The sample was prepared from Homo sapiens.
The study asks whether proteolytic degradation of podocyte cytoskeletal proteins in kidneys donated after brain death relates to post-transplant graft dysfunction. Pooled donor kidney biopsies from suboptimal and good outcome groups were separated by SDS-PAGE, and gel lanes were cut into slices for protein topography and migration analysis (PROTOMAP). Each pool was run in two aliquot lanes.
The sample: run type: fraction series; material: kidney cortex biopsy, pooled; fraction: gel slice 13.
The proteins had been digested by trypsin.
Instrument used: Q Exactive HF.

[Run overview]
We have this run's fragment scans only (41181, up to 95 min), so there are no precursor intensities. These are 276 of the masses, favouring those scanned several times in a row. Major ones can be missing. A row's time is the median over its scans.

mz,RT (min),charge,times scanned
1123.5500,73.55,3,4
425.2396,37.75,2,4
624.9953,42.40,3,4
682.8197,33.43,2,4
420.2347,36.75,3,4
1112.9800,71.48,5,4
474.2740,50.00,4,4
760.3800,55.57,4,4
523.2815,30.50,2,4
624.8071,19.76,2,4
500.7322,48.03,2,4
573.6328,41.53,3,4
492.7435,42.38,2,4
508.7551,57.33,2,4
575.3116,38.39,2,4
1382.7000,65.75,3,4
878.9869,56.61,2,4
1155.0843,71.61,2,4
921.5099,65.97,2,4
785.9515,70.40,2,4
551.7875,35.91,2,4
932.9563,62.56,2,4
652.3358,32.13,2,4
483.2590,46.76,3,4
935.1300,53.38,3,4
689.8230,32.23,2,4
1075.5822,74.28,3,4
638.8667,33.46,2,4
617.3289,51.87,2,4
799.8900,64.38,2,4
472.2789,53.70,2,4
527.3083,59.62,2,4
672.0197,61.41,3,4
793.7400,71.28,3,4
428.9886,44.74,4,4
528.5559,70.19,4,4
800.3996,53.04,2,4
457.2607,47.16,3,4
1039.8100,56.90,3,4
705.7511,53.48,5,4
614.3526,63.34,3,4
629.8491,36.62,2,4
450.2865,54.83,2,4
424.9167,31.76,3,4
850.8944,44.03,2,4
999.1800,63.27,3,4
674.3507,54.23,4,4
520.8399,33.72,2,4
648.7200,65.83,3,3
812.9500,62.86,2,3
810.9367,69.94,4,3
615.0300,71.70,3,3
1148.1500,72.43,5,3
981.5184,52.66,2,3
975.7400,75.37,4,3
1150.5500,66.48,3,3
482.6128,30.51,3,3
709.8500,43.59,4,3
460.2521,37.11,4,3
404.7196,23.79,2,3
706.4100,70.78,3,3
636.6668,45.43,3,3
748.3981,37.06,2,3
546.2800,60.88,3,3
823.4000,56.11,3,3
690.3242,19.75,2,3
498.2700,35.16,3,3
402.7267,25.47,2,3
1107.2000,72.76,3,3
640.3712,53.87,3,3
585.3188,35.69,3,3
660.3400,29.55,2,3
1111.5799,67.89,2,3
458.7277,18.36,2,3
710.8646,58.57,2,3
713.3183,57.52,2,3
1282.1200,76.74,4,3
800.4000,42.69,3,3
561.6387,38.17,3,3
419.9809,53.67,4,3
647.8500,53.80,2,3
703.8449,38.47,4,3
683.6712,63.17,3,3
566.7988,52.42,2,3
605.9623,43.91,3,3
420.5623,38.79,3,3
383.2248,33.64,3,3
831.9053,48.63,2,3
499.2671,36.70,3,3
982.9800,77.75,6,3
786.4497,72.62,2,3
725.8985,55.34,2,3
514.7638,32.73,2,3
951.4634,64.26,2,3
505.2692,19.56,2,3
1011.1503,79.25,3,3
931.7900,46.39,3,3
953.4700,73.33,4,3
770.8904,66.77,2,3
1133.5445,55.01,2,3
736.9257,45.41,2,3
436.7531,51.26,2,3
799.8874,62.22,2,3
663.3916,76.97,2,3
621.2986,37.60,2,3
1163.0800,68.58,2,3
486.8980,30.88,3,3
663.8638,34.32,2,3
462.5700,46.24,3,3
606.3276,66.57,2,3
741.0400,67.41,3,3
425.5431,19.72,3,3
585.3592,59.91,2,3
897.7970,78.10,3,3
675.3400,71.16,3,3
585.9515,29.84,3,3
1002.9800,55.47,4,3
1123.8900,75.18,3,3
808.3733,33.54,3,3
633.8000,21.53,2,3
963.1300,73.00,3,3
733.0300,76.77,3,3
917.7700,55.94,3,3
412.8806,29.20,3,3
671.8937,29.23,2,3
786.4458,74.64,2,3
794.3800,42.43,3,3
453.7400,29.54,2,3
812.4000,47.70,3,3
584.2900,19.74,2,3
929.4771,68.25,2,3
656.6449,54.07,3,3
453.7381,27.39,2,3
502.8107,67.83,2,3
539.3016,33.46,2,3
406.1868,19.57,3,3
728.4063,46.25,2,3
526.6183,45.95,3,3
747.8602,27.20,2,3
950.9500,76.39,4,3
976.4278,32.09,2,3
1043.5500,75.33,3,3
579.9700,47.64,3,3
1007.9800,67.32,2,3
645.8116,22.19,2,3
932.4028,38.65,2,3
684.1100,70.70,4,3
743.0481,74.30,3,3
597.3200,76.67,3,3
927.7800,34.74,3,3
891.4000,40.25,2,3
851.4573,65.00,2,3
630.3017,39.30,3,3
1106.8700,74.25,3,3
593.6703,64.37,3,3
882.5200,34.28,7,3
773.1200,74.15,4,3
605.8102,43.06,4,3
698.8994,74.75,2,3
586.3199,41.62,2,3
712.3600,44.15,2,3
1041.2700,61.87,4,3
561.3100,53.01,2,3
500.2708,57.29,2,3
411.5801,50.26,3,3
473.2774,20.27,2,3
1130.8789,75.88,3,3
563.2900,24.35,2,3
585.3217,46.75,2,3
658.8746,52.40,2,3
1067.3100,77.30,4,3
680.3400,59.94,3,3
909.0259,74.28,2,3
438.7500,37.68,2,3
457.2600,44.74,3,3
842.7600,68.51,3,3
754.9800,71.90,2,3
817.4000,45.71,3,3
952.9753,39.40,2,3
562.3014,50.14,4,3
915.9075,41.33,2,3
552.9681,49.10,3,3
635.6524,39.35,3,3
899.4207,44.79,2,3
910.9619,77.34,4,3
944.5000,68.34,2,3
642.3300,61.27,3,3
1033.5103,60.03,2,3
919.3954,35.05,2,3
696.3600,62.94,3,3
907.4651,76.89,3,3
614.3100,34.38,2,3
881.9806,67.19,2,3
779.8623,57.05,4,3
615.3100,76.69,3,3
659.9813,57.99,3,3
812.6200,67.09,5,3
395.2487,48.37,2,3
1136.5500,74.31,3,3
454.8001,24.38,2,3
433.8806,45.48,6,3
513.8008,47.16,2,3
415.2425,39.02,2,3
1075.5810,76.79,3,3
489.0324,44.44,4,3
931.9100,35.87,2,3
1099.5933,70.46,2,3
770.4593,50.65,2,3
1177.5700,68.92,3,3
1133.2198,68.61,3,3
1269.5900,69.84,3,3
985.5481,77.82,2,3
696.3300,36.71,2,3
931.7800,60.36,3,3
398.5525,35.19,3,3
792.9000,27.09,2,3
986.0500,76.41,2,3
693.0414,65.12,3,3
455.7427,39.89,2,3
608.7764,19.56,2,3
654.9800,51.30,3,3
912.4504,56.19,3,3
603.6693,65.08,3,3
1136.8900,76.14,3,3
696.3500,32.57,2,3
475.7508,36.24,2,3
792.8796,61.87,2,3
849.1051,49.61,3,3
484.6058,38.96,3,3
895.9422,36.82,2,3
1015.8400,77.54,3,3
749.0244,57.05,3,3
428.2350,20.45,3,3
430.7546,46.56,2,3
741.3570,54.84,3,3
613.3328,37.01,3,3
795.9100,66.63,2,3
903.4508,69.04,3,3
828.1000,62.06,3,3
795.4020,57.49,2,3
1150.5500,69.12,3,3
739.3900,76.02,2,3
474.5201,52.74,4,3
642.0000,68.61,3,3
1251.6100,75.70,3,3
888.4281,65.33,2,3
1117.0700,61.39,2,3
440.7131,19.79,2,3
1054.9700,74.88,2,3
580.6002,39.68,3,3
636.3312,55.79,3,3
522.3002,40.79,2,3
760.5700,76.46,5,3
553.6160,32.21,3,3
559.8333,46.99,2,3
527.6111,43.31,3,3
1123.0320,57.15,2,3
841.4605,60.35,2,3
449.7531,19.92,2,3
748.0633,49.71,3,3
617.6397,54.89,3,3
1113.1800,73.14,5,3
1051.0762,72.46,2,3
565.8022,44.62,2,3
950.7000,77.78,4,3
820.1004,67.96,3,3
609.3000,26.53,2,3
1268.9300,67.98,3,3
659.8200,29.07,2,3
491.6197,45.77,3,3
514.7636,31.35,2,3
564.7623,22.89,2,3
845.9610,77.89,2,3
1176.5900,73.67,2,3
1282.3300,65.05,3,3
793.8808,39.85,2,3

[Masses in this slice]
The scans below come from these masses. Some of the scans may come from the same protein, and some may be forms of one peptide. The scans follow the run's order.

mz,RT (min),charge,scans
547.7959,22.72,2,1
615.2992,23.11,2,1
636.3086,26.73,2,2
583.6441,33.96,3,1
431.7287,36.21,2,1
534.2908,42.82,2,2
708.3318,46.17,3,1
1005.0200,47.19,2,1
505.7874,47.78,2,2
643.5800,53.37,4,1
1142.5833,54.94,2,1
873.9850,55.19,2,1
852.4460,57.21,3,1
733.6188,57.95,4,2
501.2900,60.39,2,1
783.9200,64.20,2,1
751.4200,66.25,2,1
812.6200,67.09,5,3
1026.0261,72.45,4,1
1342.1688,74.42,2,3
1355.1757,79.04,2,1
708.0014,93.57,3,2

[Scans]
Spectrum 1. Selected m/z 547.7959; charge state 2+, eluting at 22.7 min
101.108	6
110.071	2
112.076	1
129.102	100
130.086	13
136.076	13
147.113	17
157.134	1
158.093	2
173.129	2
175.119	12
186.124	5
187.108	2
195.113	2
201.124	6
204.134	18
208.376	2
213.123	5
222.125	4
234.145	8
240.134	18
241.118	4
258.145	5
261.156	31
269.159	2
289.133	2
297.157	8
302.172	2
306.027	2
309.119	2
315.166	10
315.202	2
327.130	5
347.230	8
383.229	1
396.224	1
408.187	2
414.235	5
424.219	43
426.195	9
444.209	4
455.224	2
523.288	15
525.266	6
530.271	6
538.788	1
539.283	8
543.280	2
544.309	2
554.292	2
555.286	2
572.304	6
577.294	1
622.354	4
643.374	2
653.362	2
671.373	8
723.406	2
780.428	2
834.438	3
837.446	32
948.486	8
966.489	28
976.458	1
Best match: KEGGTVVYGGK
P(correct): 99%
Protein: Alpha-aminoadipic semialdehyde dehydrogenase (ALDH7A1, P49419)
Fragment assignments:
| m/z | ion |
|---|---|
| 101.108 | a1 |
| 129.102 | y1-H2O |
| 130.086 | y1-NH3 |
| 136.076 | Y immonium |
| 147.113 | y1 |
| 173.129 | internal-TV-CO |
| 186.124 | y2-H2O |
| 187.108 | y2-NH3 |
| 201.124 | internal-TV |
| 204.134 | y2 |
| 240.134 | b2-H2O |
| 241.118 | b2-NH3 |
| 258.145 | b2 |
| 261.156 | y3 |
| 297.157 | b3-H2O |
| 315.166 | b3 |
| 424.219 | y4 |
| 455.224 | b5-H2O |
| 523.288 | y5 |
| 538.788 | p-H2O++ |
| 539.283 | p-NH3++ |
| 544.309 | a6 |
| 554.292 | b6-H2O |
| 572.304 | b6 |
| 622.354 | y6 |
| 643.374 | a7 |
| 653.362 | b7-H2O |
| 671.373 | b7 |
| 723.406 | y7 |
| 780.428 | y8 |
| 834.438 | b8 |
| 837.446 | y9 |
| 948.486 | b10 |
| 966.489 | y10 |

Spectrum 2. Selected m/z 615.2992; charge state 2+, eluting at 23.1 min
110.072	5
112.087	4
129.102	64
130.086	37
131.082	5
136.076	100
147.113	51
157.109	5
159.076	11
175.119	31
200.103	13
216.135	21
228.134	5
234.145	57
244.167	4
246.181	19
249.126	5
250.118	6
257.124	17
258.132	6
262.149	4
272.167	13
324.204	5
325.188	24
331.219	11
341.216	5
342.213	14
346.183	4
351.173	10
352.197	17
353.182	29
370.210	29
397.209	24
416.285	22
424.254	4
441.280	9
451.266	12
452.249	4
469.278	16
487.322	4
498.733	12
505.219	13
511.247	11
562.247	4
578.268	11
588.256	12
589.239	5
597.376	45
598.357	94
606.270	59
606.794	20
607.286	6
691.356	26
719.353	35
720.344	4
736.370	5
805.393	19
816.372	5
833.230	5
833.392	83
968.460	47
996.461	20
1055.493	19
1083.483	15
Best match: RSTC[Carbamidomethyl]TINYSK
P(correct): 99%
Protein: Alpha-aminoadipic semialdehyde dehydrogenase (ALDH7A1, P49419)
Fragment assignments:
| m/z | ion |
|---|---|
| 112.087 | R-NH3 immonium |
| 129.102 | y1-H2O |
| 130.086 | y1-NH3 |
| 136.076 | Y immonium |
| 147.113 | y1 |
| 216.135 | y2-H2O |
| 228.134 | internal-IN |
| 234.145 | y2 |
| 351.173 | b6-H2O++ |
| 397.209 | y3 |
| 498.733 | b8++ |
| 505.219 | b4 |
| 511.247 | y4 |
| 578.268 | a5 |
| 588.256 | b5-H2O |
| 589.239 | b5-NH3 |
| 606.270 | b5 |
| 606.794 | p-NH3++ |
| 691.356 | a6 |
| 719.353 | b6 |
| 816.372 | b7-NH3 |
| 833.392 | b7 |
| 968.460 | y8-H2O |
| 996.461 | b8 |
| 1055.493 | y9-H2O |
| 1083.483 | b9 |

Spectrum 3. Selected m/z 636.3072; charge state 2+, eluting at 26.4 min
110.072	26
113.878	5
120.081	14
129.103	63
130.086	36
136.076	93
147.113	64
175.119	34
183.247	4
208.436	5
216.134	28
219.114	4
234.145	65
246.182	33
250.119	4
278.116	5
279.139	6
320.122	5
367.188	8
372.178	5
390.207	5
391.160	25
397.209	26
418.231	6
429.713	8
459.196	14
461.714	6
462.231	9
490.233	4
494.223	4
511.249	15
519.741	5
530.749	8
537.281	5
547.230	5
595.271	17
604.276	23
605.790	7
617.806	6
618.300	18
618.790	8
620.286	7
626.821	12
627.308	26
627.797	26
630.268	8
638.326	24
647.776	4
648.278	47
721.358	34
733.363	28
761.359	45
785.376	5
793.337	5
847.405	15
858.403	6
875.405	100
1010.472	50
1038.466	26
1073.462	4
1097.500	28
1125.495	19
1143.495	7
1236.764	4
Compared with scan 2, this peptide measures about 42.02 Da heavier. Recurring here: scan 2's y1, y2, y3 and y4. Moved by the same mass: that scan's b4 to 547.230, b5 to 648.278, b6 to 761.359, b7 to 875.405, b8 to 1038.466.
Best match: [Acetyl]-RSTC[Carbamidomethyl]TINYSK
P(correct): 75%
Protein: Alpha-aminoadipic semialdehyde dehydrogenase (ALDH7A1, P49419), if the peptide is right
Fragment assignments:
| m/z | ion |
|---|---|
| 129.103 | y1-H2O |
| 130.086 | y1-NH3 |
| 136.076 | Y immonium |
| 147.113 | y1 |
| 216.134 | y2-H2O |
| 234.145 | y2 |
| 250.119 | internal-NY-CO |
| 278.116 | internal-NY |
| 372.178 | b6-H2O++ |
| 397.209 | y3 |
| 494.223 | y4-NH3 |
| 511.249 | y4 |
| 519.741 | b8++ |
| 547.230 | b4 |
| 620.286 | a5 |
| 627.308 | p-H2O++ |
| 627.797 | p-NH3++ |
| 630.268 | b5-H2O |
| 648.278 | b5 |
| 733.363 | a6 |
| 761.359 | b6 |
| 847.405 | a7 |
| 875.405 | b7 |
| 1010.472 | a8 |
| 1038.466 | b8 |
| 1097.500 | a9 |
| 1125.495 | b9 |

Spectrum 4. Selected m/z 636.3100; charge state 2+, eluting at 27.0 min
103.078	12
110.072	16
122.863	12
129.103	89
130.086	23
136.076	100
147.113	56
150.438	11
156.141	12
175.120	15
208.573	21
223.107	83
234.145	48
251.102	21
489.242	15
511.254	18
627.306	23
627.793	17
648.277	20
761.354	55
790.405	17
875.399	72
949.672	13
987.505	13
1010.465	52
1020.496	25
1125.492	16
Compared with scan 2, this peptide measures about 42.02 Da heavier. The peaks in common include that scan's y1, y2 and y4. Shifted by that mass: that scan's b5 to 648.277, b7 to 875.399, b9 to 1125.492.
Best match: [Acetyl]-RSTC[Carbamidomethyl]TINYSK
P(correct): 80%
Protein: Alpha-aminoadipic semialdehyde dehydrogenase (ALDH7A1, P49419), if the peptide is right
Fragment assignments:
| m/z | ion |
|---|---|
| 129.103 | y1-H2O |
| 130.086 | y1-NH3 |
| 136.076 | Y immonium |
| 147.113 | y1 |
| 223.107 | internal-YS-CO |
| 234.145 | y2 |
| 251.102 | internal-YS |
| 511.254 | y4 |
| 627.306 | p-H2O++ |
| 627.793 | p-NH3++ |
| 648.277 | b5 |
| 761.354 | b6 |
| 875.399 | b7 |
| 1125.492 | b9 |

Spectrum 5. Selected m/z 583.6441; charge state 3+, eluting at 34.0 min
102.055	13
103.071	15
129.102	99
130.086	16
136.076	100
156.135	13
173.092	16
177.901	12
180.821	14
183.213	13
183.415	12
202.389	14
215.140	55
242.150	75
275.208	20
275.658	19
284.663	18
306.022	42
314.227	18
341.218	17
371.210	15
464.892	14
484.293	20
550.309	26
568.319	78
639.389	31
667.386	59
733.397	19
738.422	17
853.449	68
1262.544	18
Best match: [Delta:H(2)C(2)]-VRQASVADYEETVKK
P(correct): 35%
Protein: Alpha-aminoadipic semialdehyde dehydrogenase (ALDH7A1, P49419), if the peptide is right
Fragment assignments:
| m/z | ion |
|---|---|
| 102.055 | E immonium |
| 129.102 | y1-H2O |
| 130.086 | y1-NH3 |
| 136.076 | Y immonium |
| 275.208 | y2 |
| 275.658 | b5-H2O++ |
| 284.663 | b5++ |
| 550.309 | b5-H2O |
| 568.319 | b5 |
| 639.389 | a6 |
| 667.386 | b6 |
| 733.397 | y6 |
| 738.422 | b7 |
| 853.449 | b8 |

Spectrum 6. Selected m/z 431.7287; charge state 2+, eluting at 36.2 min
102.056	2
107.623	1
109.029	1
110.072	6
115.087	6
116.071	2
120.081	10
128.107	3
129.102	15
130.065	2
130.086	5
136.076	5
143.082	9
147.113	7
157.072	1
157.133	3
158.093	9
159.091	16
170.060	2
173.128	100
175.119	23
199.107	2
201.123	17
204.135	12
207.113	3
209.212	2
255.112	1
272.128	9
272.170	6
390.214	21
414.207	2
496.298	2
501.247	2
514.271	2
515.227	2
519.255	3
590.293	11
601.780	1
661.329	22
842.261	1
Best match: not identified

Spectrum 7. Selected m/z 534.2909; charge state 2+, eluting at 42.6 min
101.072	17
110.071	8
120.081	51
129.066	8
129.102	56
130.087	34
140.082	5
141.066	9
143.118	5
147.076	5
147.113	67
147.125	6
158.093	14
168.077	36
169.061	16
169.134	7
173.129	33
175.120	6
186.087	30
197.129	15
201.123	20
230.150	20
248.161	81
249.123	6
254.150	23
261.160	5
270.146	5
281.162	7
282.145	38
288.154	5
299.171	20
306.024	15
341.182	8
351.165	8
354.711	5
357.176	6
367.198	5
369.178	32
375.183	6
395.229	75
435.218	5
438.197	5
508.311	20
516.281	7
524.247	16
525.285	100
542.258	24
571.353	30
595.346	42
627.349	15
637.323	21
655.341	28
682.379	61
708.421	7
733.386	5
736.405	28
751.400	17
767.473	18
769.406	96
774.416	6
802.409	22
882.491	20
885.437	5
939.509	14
Best match: QGLSSSIFTK
P(correct): 99%
Protein: Alpha-aminoadipic semialdehyde dehydrogenase (ALDH7A1, P49419)
Fragment assignments:
| m/z | ion |
|---|---|
| 101.072 | a1 |
| 120.081 | F immonium |
| 129.102 | y1-H2O |
| 130.087 | y1-NH3 |
| 147.113 | y1 |
| 158.093 | a2 |
| 168.077 | b2-H2O |
| 169.061 | b2-NH3 |
| 173.129 | internal-LS-CO |
| 186.087 | b2 |
| 201.123 | internal-LS |
| 230.150 | y2-H2O |
| 248.161 | y2 |
| 249.123 | internal-FT |
| 261.160 | internal-IF |
| 270.146 | internal-LSS-H2O |
| 281.162 | b3-H2O |
| 282.145 | b3-NH3 |
| 288.154 | internal-LSS |
| 299.171 | b3 |
| 369.178 | b4-NH3 |
| 395.229 | y3 |
| 508.311 | y4 |
| 525.285 | p-H2O++ |
| 542.258 | b6-H2O |
| 595.346 | y5 |
| 655.341 | b7-H2O |
| 682.379 | y6 |
| 751.400 | y7-H2O |
| 769.406 | y7 |
| 802.409 | b8-H2O |
| 882.491 | y8 |
| 939.509 | y9 |

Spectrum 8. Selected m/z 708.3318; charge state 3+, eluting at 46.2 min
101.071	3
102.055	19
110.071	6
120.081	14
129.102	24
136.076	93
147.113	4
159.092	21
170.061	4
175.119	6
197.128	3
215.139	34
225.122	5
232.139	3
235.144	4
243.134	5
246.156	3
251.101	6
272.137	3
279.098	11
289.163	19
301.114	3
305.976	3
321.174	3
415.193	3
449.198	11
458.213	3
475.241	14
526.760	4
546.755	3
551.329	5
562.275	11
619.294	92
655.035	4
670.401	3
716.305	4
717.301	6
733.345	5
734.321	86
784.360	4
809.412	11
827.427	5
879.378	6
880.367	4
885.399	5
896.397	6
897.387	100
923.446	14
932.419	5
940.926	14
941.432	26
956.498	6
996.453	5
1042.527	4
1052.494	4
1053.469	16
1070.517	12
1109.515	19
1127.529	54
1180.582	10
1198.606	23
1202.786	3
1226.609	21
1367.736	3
Best match: ELGLREENEGVYN[Deamidated]GSWGGR
P(correct): 99%
Protein: Alpha-aminoadipic semialdehyde dehydrogenase (ALDH7A1, P49419)
Fragment assignments:
| m/z | ion |
|---|---|
| 102.055 | a1 |
| 136.076 | Y immonium |
| 159.092 | W immonium |
| 175.119 | y1 |
| 215.139 | a2 |
| 225.122 | b2-H2O |
| 232.139 | y2 |
| 243.134 | b2 |
| 251.101 | internal-YN[Deamidated]-CO |
| 272.137 | y3-NH3 |
| 279.098 | internal-YN[Deamidated] |
| 289.163 | y3 |
| 301.114 | internal-NEG |
| 415.193 | internal-REE |
| 449.198 | y8++ |
| 458.213 | y4-NH3 |
| 475.241 | y4 |
| 526.760 | b9-H2O++ |
| 551.329 | b5-H2O |
| 562.275 | y5 |
| 619.294 | y6 |
| 716.305 | y7-H2O |
| 717.301 | y7-NH3 |
| 734.321 | y7 |
| 809.412 | b7-H2O |
| 827.427 | b7 |
| 879.378 | y8-H2O |
| 880.367 | y8-NH3 |
| 897.387 | y8 |
| 923.446 | b8-H2O |
| 932.419 | y17-NH3++ |
| 940.926 | y17++ |
| 941.432 | y17++ isotope |
| 996.453 | y9 |
| 1052.494 | b9-H2O |
| 1053.469 | y10 |
| 1070.517 | b9 |
| 1109.515 | b10-H2O |
| 1127.529 | b10 |
| 1198.606 | a11 |
| 1226.609 | b11 |

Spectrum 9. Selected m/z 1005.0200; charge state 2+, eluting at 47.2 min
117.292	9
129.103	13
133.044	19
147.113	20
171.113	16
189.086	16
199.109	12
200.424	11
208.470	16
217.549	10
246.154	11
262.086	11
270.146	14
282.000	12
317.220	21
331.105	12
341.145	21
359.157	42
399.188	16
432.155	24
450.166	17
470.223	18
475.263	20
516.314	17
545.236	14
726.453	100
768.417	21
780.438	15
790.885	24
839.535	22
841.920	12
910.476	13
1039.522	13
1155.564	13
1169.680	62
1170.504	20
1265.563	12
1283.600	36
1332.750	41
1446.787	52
Best match: STC[Carbamidomethyl]TINYSKDLPLAQGIK
P(correct): 99%
Protein: Alpha-aminoadipic semialdehyde dehydrogenase (ALDH7A1, P49419)
Fragment assignments:
| m/z | ion |
|---|---|
| 129.103 | y1-H2O |
| 133.044 | C(cam) immonium |
| 147.113 | y1 |
| 171.113 | internal-GI |
| 189.086 | b2 |
| 262.086 | internal-TC[Carbamidomethyl] |
| 317.220 | y3 |
| 331.105 | b3-H2O |
| 432.155 | b4-H2O |
| 450.166 | b4 |
| 516.314 | y5 |
| 545.236 | b5-H2O |
| 726.453 | y7 |
| 780.438 | y14++ |
| 839.535 | y8 |
| 1169.680 | y11 |
| 1170.504 | b10 |
| 1265.563 | b11-H2O |
| 1283.600 | b11 |
| 1332.750 | y12 |
| 1446.787 | y13 |

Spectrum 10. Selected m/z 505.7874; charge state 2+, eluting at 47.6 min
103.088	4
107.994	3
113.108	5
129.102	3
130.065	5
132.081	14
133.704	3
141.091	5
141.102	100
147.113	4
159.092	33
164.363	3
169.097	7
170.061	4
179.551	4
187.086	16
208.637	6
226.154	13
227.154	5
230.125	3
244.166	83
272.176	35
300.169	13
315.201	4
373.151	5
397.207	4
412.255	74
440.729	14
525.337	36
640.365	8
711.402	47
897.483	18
Best match: IWADIPAPK
P(correct): 99%
Protein: Alpha-aminoadipic semialdehyde dehydrogenase (ALDH7A1, P49419)
Fragment assignments:
| m/z | ion |
|---|---|
| 129.102 | y1-H2O |
| 141.102 | internal-PA-CO |
| 147.113 | y1 |
| 159.092 | W immonium |
| 169.097 | internal-PA |
| 226.154 | y2-H2O |
| 244.166 | y2 |
| 272.176 | a2 |
| 300.169 | b2 |
| 315.201 | y3 |
| 373.151 | internal-WAD |
| 397.207 | internal-ADIP |
| 412.255 | y4 |
| 440.729 | y8-NH3++ |
| 525.337 | y5 |
| 640.365 | y6 |
| 711.402 | y7 |
| 897.483 | y8 |

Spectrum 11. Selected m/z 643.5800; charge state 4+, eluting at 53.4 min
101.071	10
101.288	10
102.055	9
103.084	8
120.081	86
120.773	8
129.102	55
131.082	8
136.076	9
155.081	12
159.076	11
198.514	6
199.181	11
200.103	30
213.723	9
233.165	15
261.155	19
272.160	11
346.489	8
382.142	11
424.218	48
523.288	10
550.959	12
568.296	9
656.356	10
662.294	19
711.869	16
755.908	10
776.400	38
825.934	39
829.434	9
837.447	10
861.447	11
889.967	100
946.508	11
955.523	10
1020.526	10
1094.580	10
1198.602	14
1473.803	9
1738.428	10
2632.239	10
Relative to scan 1, this peptide measures about 1476.71 Da heavier. Shared peaks include scan 1's y3, y4, y5 and y9.
Best match: QAVSM[Oxidation]FLGAVEEAKKEGGTVVYGGK
P(correct): 90%
Protein: Alpha-aminoadipic semialdehyde dehydrogenase (ALDH7A1, P49419)
Fragment assignments:
| m/z | ion |
|---|---|
| 101.071 | a1 |
| 102.055 | E immonium |
| 120.081 | F immonium |
| 129.102 | y1-H2O |
| 131.082 | y3++ |
| 136.076 | Y immonium |
| 159.076 | internal-GT |
| 200.103 | b2 |
| 261.155 | y3 |
| 382.142 | internal-SM[Oxidation]F |
| 424.218 | y4 |
| 523.288 | y5 |
| 550.959 | y16+++ |
| 662.294 | b6-H2O |
| 776.400 | y15++ |
| 825.934 | y16++ |
| 837.447 | y9 |
| 861.447 | y17++ |
| 889.967 | y18++ |
| 946.508 | y19++ |
| 1020.526 | b10 |
| 1094.580 | y11 |

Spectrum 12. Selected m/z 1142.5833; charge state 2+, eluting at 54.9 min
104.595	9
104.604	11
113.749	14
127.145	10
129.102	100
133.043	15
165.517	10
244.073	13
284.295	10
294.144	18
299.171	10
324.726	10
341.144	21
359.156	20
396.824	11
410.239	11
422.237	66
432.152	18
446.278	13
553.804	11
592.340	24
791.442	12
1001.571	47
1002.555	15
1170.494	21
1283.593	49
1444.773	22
Compared with scan 9, this peptide measures about 275.13 Da heavier. Recurring here: that scan's b10 and b11. Shifted by that mass: that scan's y1 to 422.237 (y3 here), y3 to 592.340 (y5 here), y5 to 791.442 (y7 here), y7 to 1001.571 (y9 here).
Best match: STC[Carbamidomethyl]TINYSKDLPLAQGIKFQ
P(correct): 90%
Protein: Alpha-aminoadipic semialdehyde dehydrogenase (ALDH7A1, P49419)
Fragment assignments:
| m/z | ion |
|---|---|
| 133.043 | C(cam) immonium |
| 294.144 | y2 |
| 299.171 | internal-QGI |
| 410.239 | internal-PLAQ |
| 422.237 | y3 |
| 432.152 | b4-H2O |
| 592.340 | y5 |
| 791.442 | y7 |
| 1001.571 | y9 |
| 1170.494 | b10 |
| 1283.593 | b11 |

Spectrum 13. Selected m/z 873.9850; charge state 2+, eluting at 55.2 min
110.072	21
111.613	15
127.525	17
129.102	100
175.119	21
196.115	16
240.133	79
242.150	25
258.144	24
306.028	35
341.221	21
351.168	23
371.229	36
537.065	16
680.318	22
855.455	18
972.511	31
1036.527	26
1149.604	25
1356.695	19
Best match: EKIQVLGSLVSLEM[Oxidation]GK
P(correct): 90%
Protein: Alpha-aminoadipic semialdehyde dehydrogenase (ALDH7A1, P49419)
Fragment assignments:
| m/z | ion |
|---|---|
| 129.102 | y1-H2O |
| 240.133 | b2-H2O |
| 258.144 | b2 |
| 351.168 | y3 |
| 371.229 | b3 |
| 680.318 | y6 |
| 1036.527 | y10 |
| 1149.604 | y11 |

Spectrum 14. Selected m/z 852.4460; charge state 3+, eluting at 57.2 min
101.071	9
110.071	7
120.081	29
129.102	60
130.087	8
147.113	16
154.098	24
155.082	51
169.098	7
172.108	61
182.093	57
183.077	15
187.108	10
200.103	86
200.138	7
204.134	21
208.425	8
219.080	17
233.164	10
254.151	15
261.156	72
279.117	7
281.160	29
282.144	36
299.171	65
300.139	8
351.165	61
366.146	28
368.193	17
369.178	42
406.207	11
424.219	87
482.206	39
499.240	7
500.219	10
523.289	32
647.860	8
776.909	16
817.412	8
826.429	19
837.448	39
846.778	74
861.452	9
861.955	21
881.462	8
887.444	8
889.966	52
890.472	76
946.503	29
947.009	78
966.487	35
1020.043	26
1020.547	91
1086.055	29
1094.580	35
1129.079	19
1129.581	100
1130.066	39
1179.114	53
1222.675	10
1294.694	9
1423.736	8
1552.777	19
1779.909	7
Against scan 11, the neutral mass is about 15.97 Da lighter. Recurring here: scan 11's y3, y4, y5, y9, y11, y17++, y18++ and y19++.
Best match: QAVSMFLGAVEEAKKEGGTVVYGGK
P(correct): 99%
Protein: Alpha-aminoadipic semialdehyde dehydrogenase (ALDH7A1, P49419)
Fragment assignments:
| m/z | ion |
|---|---|
| 101.071 | a1 |
| 120.081 | F immonium |
| 129.102 | y1-H2O |
| 130.087 | y1-NH3 |
| 147.113 | y1 |
| 172.108 | a2 |
| 182.093 | b2-H2O |
| 183.077 | b2-NH3 |
| 187.108 | y2-NH3 |
| 200.103 | b2 |
| 200.138 | internal-AK |
| 204.134 | y2 |
| 219.080 | internal-SM |
| 261.156 | y3 |
| 279.117 | internal-MF |
| 281.160 | b3-H2O |
| 282.144 | b3-NH3 |
| 299.171 | b3 |
| 366.146 | internal-SMF |
| 368.193 | b4-H2O |
| 369.178 | b4-NH3 |
| 406.207 | y4-H2O |
| 424.219 | y4 |
| 499.240 | b5-H2O |
| 500.219 | b5-NH3 |
| 523.289 | y5 |
| 837.448 | y9 |
| 846.778 | p-NH3+++ |
| 861.452 | y17++ |
| 881.462 | y18-NH3++ |
| 887.444 | b9-H2O |
| 889.966 | y18++ |
| 890.472 | y18++ isotope |
| 946.503 | y19++ |
| 966.487 | y10 |
| 1020.043 | y20++ |
| 1094.580 | y11 |
| 1129.079 | y22++ |
| 1222.675 | y12 |

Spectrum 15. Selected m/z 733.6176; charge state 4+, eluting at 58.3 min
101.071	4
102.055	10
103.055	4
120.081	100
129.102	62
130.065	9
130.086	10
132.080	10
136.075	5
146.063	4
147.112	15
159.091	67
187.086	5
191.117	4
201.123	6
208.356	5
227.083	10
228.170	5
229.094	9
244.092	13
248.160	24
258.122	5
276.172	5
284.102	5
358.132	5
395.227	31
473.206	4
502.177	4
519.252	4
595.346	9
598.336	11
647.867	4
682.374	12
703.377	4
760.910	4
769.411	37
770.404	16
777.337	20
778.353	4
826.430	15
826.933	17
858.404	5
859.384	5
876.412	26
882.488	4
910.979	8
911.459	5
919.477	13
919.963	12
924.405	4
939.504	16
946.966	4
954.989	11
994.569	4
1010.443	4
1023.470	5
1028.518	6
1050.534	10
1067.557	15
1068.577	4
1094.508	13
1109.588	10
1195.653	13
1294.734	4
Relative to scan 7, the neutral mass is about 1863.87 Da heavier. Shared peaks include that scan's y1, y2, y3, y5, y6, y7, y8 and y9.
Best match: FKNEEEVFAWNNEVKQGLSSSIFTK
P(correct): 99%
Protein: Alpha-aminoadipic semialdehyde dehydrogenase (ALDH7A1, P49419)
Fragment assignments:
| m/z | ion |
|---|---|
| 101.071 | Q immonium |
| 102.055 | E immonium |
| 120.081 | F immonium |
| 129.102 | y1-H2O |
| 130.086 | y1-NH3 |
| 147.112 | y1 |
| 159.091 | W immonium |
| 201.123 | internal-LS |
| 228.170 | internal-VK |
| 229.094 | internal-NN |
| 244.092 | internal-NE |
| 248.160 | y2 |
| 258.122 | internal-AW |
| 276.172 | b2 |
| 358.132 | internal-NNE |
| 395.227 | y3 |
| 502.177 | internal-NEEE |
| 519.252 | b4 |
| 595.346 | y5 |
| 598.336 | y11++ |
| 647.867 | y12++ |
| 682.374 | y6 |
| 703.377 | y13-H2O++ |
| 760.910 | y14-NH3++ |
| 769.411 | y7 |
| 777.337 | b6 |
| 826.430 | y15++ |
| 826.933 | y15++ isotope |
| 858.404 | b7-H2O |
| 859.384 | b7-NH3 |
| 876.412 | b7 |
| 882.488 | y8 |
| 919.477 | y16++ |
| 939.504 | y9 |
| 954.989 | y17++ |
| 1023.470 | b8 |
| 1028.518 | y18++ |
| 1050.534 | y10-NH3 |
| 1067.557 | y10 |
| 1094.508 | b9 |
| 1195.653 | y11 |
| 1294.734 | y12 |

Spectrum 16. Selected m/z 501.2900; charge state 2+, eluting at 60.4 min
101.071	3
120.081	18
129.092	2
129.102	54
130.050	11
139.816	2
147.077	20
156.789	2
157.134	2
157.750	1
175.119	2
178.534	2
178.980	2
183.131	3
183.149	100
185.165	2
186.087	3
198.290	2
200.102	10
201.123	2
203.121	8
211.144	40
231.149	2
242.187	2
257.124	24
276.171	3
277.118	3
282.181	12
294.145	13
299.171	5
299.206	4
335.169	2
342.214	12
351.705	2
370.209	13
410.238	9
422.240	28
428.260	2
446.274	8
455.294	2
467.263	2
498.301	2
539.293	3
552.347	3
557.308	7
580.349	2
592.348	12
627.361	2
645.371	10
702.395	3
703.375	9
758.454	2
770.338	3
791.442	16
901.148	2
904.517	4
Relative to scan 12, the neutral mass is about 1282.59 Da lighter. Shared peaks include scan 12's y2, y3, y5 and y7.
Best match: PLAQGIKFQ
P(correct): 99%
Protein: Alpha-aminoadipic semialdehyde dehydrogenase (ALDH7A1, P49419)
Fragment assignments:
| m/z | ion |
|---|---|
| 101.071 | Q immonium |
| 120.081 | F immonium |
| 130.050 | y1-NH3 |
| 147.077 | y1 |
| 183.149 | a2 |
| 186.087 | internal-QG |
| 200.102 | internal-AQ |
| 211.144 | b2 |
| 242.187 | internal-IK |
| 257.124 | internal-AQG |
| 276.171 | internal-KF |
| 277.118 | y2-NH3 |
| 282.181 | b3 |
| 294.145 | y2 |
| 299.171 | internal-QGI |
| 299.206 | internal-GIK |
| 370.209 | internal-LAQG |
| 410.238 | b4 |
| 422.240 | y3 |
| 428.260 | b8++ |
| 446.274 | internal-GIKF |
| 467.263 | b5 |
| 552.347 | a6 |
| 580.349 | b6 |
| 592.348 | y5 |
| 703.375 | y6-NH3 |
| 791.442 | y7 |
| 904.517 | y8 |

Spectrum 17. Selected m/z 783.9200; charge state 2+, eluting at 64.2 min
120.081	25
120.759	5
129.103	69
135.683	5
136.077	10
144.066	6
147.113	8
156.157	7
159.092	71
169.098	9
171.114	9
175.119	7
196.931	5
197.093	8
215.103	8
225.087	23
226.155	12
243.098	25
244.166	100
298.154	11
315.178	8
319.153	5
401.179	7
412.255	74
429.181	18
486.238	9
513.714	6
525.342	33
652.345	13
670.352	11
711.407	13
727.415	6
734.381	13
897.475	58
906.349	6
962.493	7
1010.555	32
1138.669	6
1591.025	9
Compared with scan 10, the neutral mass is about 556.27 Da heavier. The peaks in common include scan 10's y1, y2, y4, y5, y7 and y8.
Best match: [Acetyl]-EAWKIWADIPAPK
P(correct): 85%
Protein: Alpha-aminoadipic semialdehyde dehydrogenase (ALDH7A1, P49419)
Fragment assignments:
| m/z | ion |
|---|---|
| 129.103 | y1-H2O |
| 144.066 | a1 |
| 147.113 | y1 |
| 159.092 | W immonium |
| 169.098 | internal-PA |
| 215.103 | a2 |
| 225.087 | b2-H2O |
| 226.155 | y2-H2O |
| 243.098 | b2 |
| 244.166 | y2 |
| 401.179 | a3 |
| 412.255 | y4 |
| 429.181 | b3 |
| 486.238 | internal-IWAD |
| 525.342 | y5 |
| 652.345 | b5-H2O |
| 670.352 | b5 |
| 711.407 | y7 |
| 897.475 | y8 |
| 1010.555 | y9 |
| 1138.669 | y10 |

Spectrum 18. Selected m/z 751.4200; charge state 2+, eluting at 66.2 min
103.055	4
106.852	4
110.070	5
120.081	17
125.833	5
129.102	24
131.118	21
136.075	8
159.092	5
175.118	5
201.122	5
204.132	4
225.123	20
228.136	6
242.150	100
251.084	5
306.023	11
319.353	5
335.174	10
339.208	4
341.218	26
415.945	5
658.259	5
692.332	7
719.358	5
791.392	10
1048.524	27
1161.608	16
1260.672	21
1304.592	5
Best match: IQVLGSLVS[Formyl]LEMGK
P(correct): 85%
Protein: Alpha-aminoadipic semialdehyde dehydrogenase (ALDH7A1, P49419)
Fragment assignments:
| m/z | ion |
|---|---|
| 129.102 | y1-H2O |
| 201.122 | internal-SL |
| 204.132 | y2 |
| 225.123 | b2-NH3 |
| 242.150 | b2 |
| 335.174 | y3 |
| 341.218 | b3 |
| 692.332 | y6 |
| 791.392 | y7 |
| 1048.524 | y10 |
| 1161.608 | y11 |
| 1260.672 | y12 |

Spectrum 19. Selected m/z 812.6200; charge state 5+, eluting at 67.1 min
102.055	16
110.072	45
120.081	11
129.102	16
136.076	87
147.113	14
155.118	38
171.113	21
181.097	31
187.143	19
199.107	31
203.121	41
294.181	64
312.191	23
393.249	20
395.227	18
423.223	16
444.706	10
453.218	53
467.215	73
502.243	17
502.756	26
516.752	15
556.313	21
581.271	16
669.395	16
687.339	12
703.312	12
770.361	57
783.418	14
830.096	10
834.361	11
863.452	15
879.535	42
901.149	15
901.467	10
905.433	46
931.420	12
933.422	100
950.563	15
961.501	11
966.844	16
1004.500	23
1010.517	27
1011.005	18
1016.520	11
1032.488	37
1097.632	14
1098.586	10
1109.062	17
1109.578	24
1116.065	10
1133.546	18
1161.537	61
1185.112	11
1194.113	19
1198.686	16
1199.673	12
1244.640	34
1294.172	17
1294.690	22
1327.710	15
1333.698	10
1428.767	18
Best match: VMDRPGNYVEPTIVTGLGHDASIAHTETFAPILYVFK
P(correct): 99%
Protein: Alpha-aminoadipic semialdehyde dehydrogenase (ALDH7A1, P49419)
Fragment assignments:
| m/z | ion |
|---|---|
| 102.055 | E immonium |
| 110.072 | H immonium |
| 120.081 | F immonium |
| 129.102 | y1-H2O |
| 136.076 | Y immonium |
| 147.113 | y1 |
| 171.113 | internal-GL |
| 181.097 | internal-PT-H2O |
| 199.107 | internal-PT |
| 203.121 | a2 |
| 294.181 | y2 |
| 312.191 | internal-PTI |
| 393.249 | y3 |
| 467.215 | b8++ |
| 502.243 | b4 |
| 516.752 | b9++ |
| 556.313 | y4 |
| 581.271 | b10++ |
| 669.395 | y5 |
| 770.361 | b7 |
| 783.418 | y13++ |
| 830.096 | y23+++ |
| 879.535 | y7 |
| 905.433 | a8 |
| 933.422 | b8 |
| 950.563 | y8 |
| 966.844 | y27+++ |
| 1004.500 | a9 |
| 1010.517 | b19-NH3++ |
| 1032.488 | b9 |
| 1097.632 | y9 |
| 1109.062 | y20++ |
| 1161.537 | b10 |
| 1185.112 | y22-H2O++ |
| 1194.113 | y22++ |
| 1198.686 | y10 |
| 1244.640 | y23++ |
| 1294.172 | y24++ |
| 1327.710 | y11 |
| 1428.767 | y12 |

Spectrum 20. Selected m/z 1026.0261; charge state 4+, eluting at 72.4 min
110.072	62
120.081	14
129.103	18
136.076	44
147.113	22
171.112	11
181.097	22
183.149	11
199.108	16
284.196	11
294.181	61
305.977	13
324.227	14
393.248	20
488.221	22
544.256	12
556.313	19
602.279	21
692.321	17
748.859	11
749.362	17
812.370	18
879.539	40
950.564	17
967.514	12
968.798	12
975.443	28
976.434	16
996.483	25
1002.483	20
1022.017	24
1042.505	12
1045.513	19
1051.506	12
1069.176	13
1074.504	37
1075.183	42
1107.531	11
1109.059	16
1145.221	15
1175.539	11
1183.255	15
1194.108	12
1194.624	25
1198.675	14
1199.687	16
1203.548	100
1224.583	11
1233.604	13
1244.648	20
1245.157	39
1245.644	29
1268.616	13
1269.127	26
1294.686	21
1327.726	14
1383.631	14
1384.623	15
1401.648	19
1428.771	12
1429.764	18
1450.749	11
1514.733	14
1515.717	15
Against scan 19, this peptide measures about 42.01 Da heavier. Shared peaks include that scan's y7, y8, y10, y11, y12, y20++, y22++ and y23++. Moved by the same mass, divided by the ion's charge: that scan's b4 to 544.256, b7 to 812.370, b8 to 975.443, b8++ to 488.221, b9 to 1074.504.
Best match: [Delta:H(2)C(2)]-VM[Oxidation]DRPGNYVEPTIVTGLGHDASIAHTETFAPILYVFK
P(correct): 60%
Protein: Alpha-aminoadipic semialdehyde dehydrogenase (ALDH7A1, P49419), if the peptide is right
Fragment assignments:
| m/z | ion |
|---|---|
| 110.072 | H immonium |
| 120.081 | F immonium |
| 129.103 | y1-H2O |
| 136.076 | Y immonium |
| 147.113 | y1 |
| 171.112 | internal-GL |
| 181.097 | internal-PT-H2O |
| 199.108 | internal-PT |
| 294.181 | y2 |
| 324.227 | internal-PIL |
| 393.248 | y3 |
| 488.221 | b8++ |
| 544.256 | b4 |
| 556.313 | y4 |
| 602.279 | b10++ |
| 692.321 | b12-H2O++ |
| 748.859 | b13-H2O++ |
| 749.362 | b13-NH3++ |
| 812.370 | b7 |
| 879.539 | y7 |
| 950.564 | y8 |
| 975.443 | b8 |
| 1074.504 | b9 |
| 1109.059 | y20++ |
| 1194.108 | y22++ |
| 1198.675 | y10 |
| 1199.687 | y10 isotope |
| 1203.548 | b10 |
| 1224.583 | b23-NH3++ |
| 1244.648 | y23++ |
| 1245.157 | y23++ isotope |
| 1268.616 | b24++ |
| 1269.127 | b24++ isotope |
| 1327.726 | y11 |
| 1383.631 | b12-H2O |
| 1384.623 | b12-NH3 |
| 1401.648 | b12 |
| 1428.771 | y12 |
| 1429.764 | y12 isotope |
| 1514.733 | b13 |

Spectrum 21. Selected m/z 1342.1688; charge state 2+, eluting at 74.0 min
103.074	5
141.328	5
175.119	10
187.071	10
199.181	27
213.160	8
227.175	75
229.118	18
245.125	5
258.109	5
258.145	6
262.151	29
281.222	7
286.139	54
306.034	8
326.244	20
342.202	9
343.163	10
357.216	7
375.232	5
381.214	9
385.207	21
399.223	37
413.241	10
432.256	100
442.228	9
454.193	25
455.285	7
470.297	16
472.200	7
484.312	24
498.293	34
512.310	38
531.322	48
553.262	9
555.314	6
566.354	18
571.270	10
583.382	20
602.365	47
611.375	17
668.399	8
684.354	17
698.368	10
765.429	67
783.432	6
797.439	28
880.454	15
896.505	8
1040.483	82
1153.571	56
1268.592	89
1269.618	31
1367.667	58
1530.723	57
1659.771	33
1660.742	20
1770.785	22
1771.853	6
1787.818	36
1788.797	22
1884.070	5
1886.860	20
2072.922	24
Best match: ILVEGVGEVQEYVDIC[Carbamidomethyl]DYAVGLSR
P(correct): 99%
Protein: Alpha-aminoadipic semialdehyde dehydrogenase (ALDH7A1, P49419)
Fragment assignments:
| m/z | ion |
|---|---|
| 175.119 | y1 |
| 187.071 | internal-EG |
| 199.181 | a2 |
| 213.160 | internal-LV |
| 227.175 | b2 |
| 229.118 | internal-VE |
| 245.125 | y2-NH3 |
| 258.109 | internal-QE |
| 258.145 | internal-GLS |
| 262.151 | y2 |
| 286.139 | internal-VEG |
| 326.244 | b3 |
| 342.202 | internal-LVE |
| 343.163 | internal-EGVG |
| 357.216 | internal-VGLS |
| 375.232 | y3 |
| 385.207 | internal-VEGV |
| 399.223 | internal-LVEG |
| 432.256 | y4 |
| 455.285 | b4 |
| 484.312 | a5 |
| 512.310 | b5 |
| 531.322 | y5 |
| 583.382 | a6 |
| 602.365 | y6 |
| 611.375 | b6 |
| 668.399 | b7 |
| 765.429 | y7 |
| 797.439 | b8 |
| 880.454 | y8 |
| 896.505 | b9 |
| 1040.483 | y9 |
| 1153.571 | y10 |
| 1268.592 | y11 |
| 1367.667 | y12 |
| 1530.723 | y13 |
| 1659.771 | y14 |
| 1770.785 | y15-NH3 |
| 1787.818 | y15 |
| 1886.860 | y16 |
| 2072.922 | y18 |

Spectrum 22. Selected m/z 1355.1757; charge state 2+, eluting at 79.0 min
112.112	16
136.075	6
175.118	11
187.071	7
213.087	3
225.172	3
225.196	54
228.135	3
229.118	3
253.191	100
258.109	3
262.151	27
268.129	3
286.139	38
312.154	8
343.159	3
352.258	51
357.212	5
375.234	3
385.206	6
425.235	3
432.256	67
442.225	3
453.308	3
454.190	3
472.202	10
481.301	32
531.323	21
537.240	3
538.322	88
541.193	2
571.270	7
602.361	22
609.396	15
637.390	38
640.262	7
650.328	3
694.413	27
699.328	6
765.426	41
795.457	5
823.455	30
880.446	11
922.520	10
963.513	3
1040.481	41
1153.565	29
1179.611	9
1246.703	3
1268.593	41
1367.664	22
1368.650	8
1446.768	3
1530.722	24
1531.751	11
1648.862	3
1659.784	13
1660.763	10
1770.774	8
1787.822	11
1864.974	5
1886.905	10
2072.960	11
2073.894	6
Against scan 21, the neutral mass is about 26.01 Da heavier. The peaks in common include that scan's y8, y9, y10, y11, y12, y13, y15 and y18. Moved by the same mass: that scan's b2 to 253.191, b3 to 352.258, b4 to 481.301, b5 to 538.322, b6 to 637.390.
Best match: [Delta:H(2)C(2)]-ILVEGVGEVQEYVDIC[Carbamidomethyl]DYAVGLSR
P(correct): 90%
Protein: Alpha-aminoadipic semialdehyde dehydrogenase (ALDH7A1, P49419)
Fragment assignments:
| m/z | ion |
|---|---|
| 112.112 | a1 |
| 136.075 | Y immonium |
| 175.118 | y1 |
| 187.071 | internal-EG |
| 225.196 | a2 |
| 228.135 | internal-VQ |
| 229.118 | internal-VE |
| 253.191 | b2 |
| 258.109 | internal-QE |
| 262.151 | y2 |
| 268.129 | internal-VEG-H2O |
| 286.139 | internal-VEG |
| 343.159 | internal-EGVG |
| 352.258 | b3 |
| 357.212 | internal-VGLS |
| 375.234 | y3 |
| 385.206 | internal-VEGV |
| 432.256 | y4 |
| 453.308 | a4 |
| 481.301 | b4 |
| 531.323 | y5 |
| 538.322 | b5 |
| 602.361 | y6 |
| 609.396 | a6 |
| 637.390 | b6 |
| 694.413 | b7 |
| 765.426 | y7 |
| 795.457 | a8 |
| 823.455 | b8 |
| 880.446 | y8 |
| 922.520 | b9 |
| 1040.481 | y9 |
| 1153.565 | y10 |
| 1268.593 | y11 |
| 1367.664 | y12 |
| 1530.722 | y13 |
| 1787.822 | y15 |
| 1886.905 | y16 |
| 2072.960 | y18 |

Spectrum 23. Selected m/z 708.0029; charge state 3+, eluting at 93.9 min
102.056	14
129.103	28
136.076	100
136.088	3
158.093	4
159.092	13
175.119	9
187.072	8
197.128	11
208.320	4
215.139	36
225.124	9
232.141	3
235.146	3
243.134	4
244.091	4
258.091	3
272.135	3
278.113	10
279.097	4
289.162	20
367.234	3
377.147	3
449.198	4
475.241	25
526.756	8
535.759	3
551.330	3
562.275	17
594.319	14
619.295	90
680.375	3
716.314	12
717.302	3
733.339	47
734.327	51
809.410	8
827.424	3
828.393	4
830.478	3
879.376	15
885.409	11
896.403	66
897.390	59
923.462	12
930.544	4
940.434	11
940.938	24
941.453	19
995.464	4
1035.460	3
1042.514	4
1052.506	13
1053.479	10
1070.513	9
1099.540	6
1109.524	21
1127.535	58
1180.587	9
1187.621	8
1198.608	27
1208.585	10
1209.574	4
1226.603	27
Compared with scan 8, the neutral mass is about 0.99 Da lighter. Recurring here: that scan's b10, b11, y1, y2, y3, y4, y5 and y6. Moved by the same mass, divided by the ion's charge: that scan's y7 to 733.339, y8 to 896.403, y9 to 995.464, y17++ to 940.434.
Best match: ELGLREENEGVYNGSWGGR
P(correct): 99%
Protein: Alpha-aminoadipic semialdehyde dehydrogenase (ALDH7A1, P49419)
Fragment assignments:
| m/z | ion |
|---|---|
| 102.056 | a1 |
| 136.076 | Y immonium |
| 158.093 | y1-NH3 |
| 159.092 | W immonium |
| 175.119 | y1 |
| 187.072 | internal-EG |
| 215.139 | a2 |
| 225.124 | b2-H2O |
| 232.141 | y2 |
| 243.134 | b2 |
| 244.091 | internal-EN |
| 272.135 | y3-NH3 |
| 278.113 | internal-YN |
| 289.162 | y3 |
| 475.241 | y4 |
| 535.759 | b9++ |
| 551.330 | b5-H2O |
| 562.275 | y5 |
| 619.295 | y6 |
| 680.375 | b6-H2O |
| 716.314 | y7-NH3 |
| 733.339 | y7 |
| 809.410 | b7-H2O |
| 827.424 | b7 |
| 879.376 | y8-NH3 |
| 896.403 | y8 |
| 923.462 | b8-H2O |
| 940.434 | y17++ |
| 940.938 | y17++ isotope |
| 995.464 | y9 |
| 1035.460 | y10-NH3 |
| 1042.514 | a9 |
| 1053.479 | b9-NH3 |
| 1070.513 | b9 |
| 1099.540 | a10 |
| 1109.524 | b10-H2O |
| 1127.535 | b10 |
| 1198.608 | a11 |
| 1208.585 | b11-H2O |
| 1209.574 | b11-NH3 |
| 1226.603 | b11 |

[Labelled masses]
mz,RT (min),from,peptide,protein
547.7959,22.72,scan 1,KEGGTVVYGGK,ALDH7A1
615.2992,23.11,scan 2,RSTC[Carbamidomethyl]TINYSK,ALDH7A1
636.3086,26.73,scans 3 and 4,[Acetyl]-RSTC[Carbamidomethyl]TINYSK (uncertain),"ALDH7A1, if the peptide is right"
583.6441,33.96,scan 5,[Delta:H(2)C(2)]-VRQASVADYEETVKK (only a guess),"ALDH7A1, if the peptide is right"
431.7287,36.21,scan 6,unknown,-
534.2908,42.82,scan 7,QGLSSSIFTK,ALDH7A1
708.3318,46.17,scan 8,ELGLREENEGVYN[Deamidated]GSWGGR,ALDH7A1
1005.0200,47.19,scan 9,STC[Carbamidomethyl]TINYSKDLPLAQGIK,ALDH7A1
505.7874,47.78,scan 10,IWADIPAPK,ALDH7A1
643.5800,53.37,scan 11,QAVSM[Oxidation]FLGAVEEAKKEGGTVVYGGK,ALDH7A1
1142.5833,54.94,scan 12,STC[Carbamidomethyl]TINYSKDLPLAQGIKFQ,ALDH7A1
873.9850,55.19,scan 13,EKIQVLGSLVSLEM[Oxidation]GK,ALDH7A1
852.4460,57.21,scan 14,QAVSMFLGAVEEAKKEGGTVVYGGK,ALDH7A1
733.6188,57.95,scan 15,FKNEEEVFAWNNEVKQGLSSSIFTK,ALDH7A1
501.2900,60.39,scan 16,PLAQGIKFQ,ALDH7A1
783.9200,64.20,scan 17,[Acetyl]-EAWKIWADIPAPK,ALDH7A1
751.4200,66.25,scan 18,IQVLGSLVS[Formyl]LEMGK,ALDH7A1
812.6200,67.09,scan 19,VMDRPGNYVEPTIVTGLGHDASIAHTETFAPILYVFK,ALDH7A1
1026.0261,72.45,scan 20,[Delta:H(2)C(2)]-VM[Oxidation]DRPGNYVEPTIVTGLGHDASIAHTETFAPILYVFK (uncertain),"ALDH7A1, if the peptide is right"
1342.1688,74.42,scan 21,ILVEGVGEVQEYVDIC[Carbamidomethyl]DYAVGLSR,ALDH7A1
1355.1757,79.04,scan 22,[Delta:H(2)C(2)]-ILVEGVGEVQEYVDIC[Carbamidomethyl]DYAVGLSR,ALDH7A1
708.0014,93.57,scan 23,ELGLREENEGVYNGSWGGR,ALDH7A1

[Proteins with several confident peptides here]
- Scans 1, 2, 7, 8, 9, 10, 11, 12, 13, 14, 15, 16, 17, 18, 19, 21, 22 and 23: 15 peptides of Alpha-aminoadipic semialdehyde dehydrogenase (ALDH7A1, P49419). These scans cover residues 44-62, 97-109, 123-162, 376-462 and 519-539 of its 539 residues. Scans 3, 4, 5 and 20 may belong here too.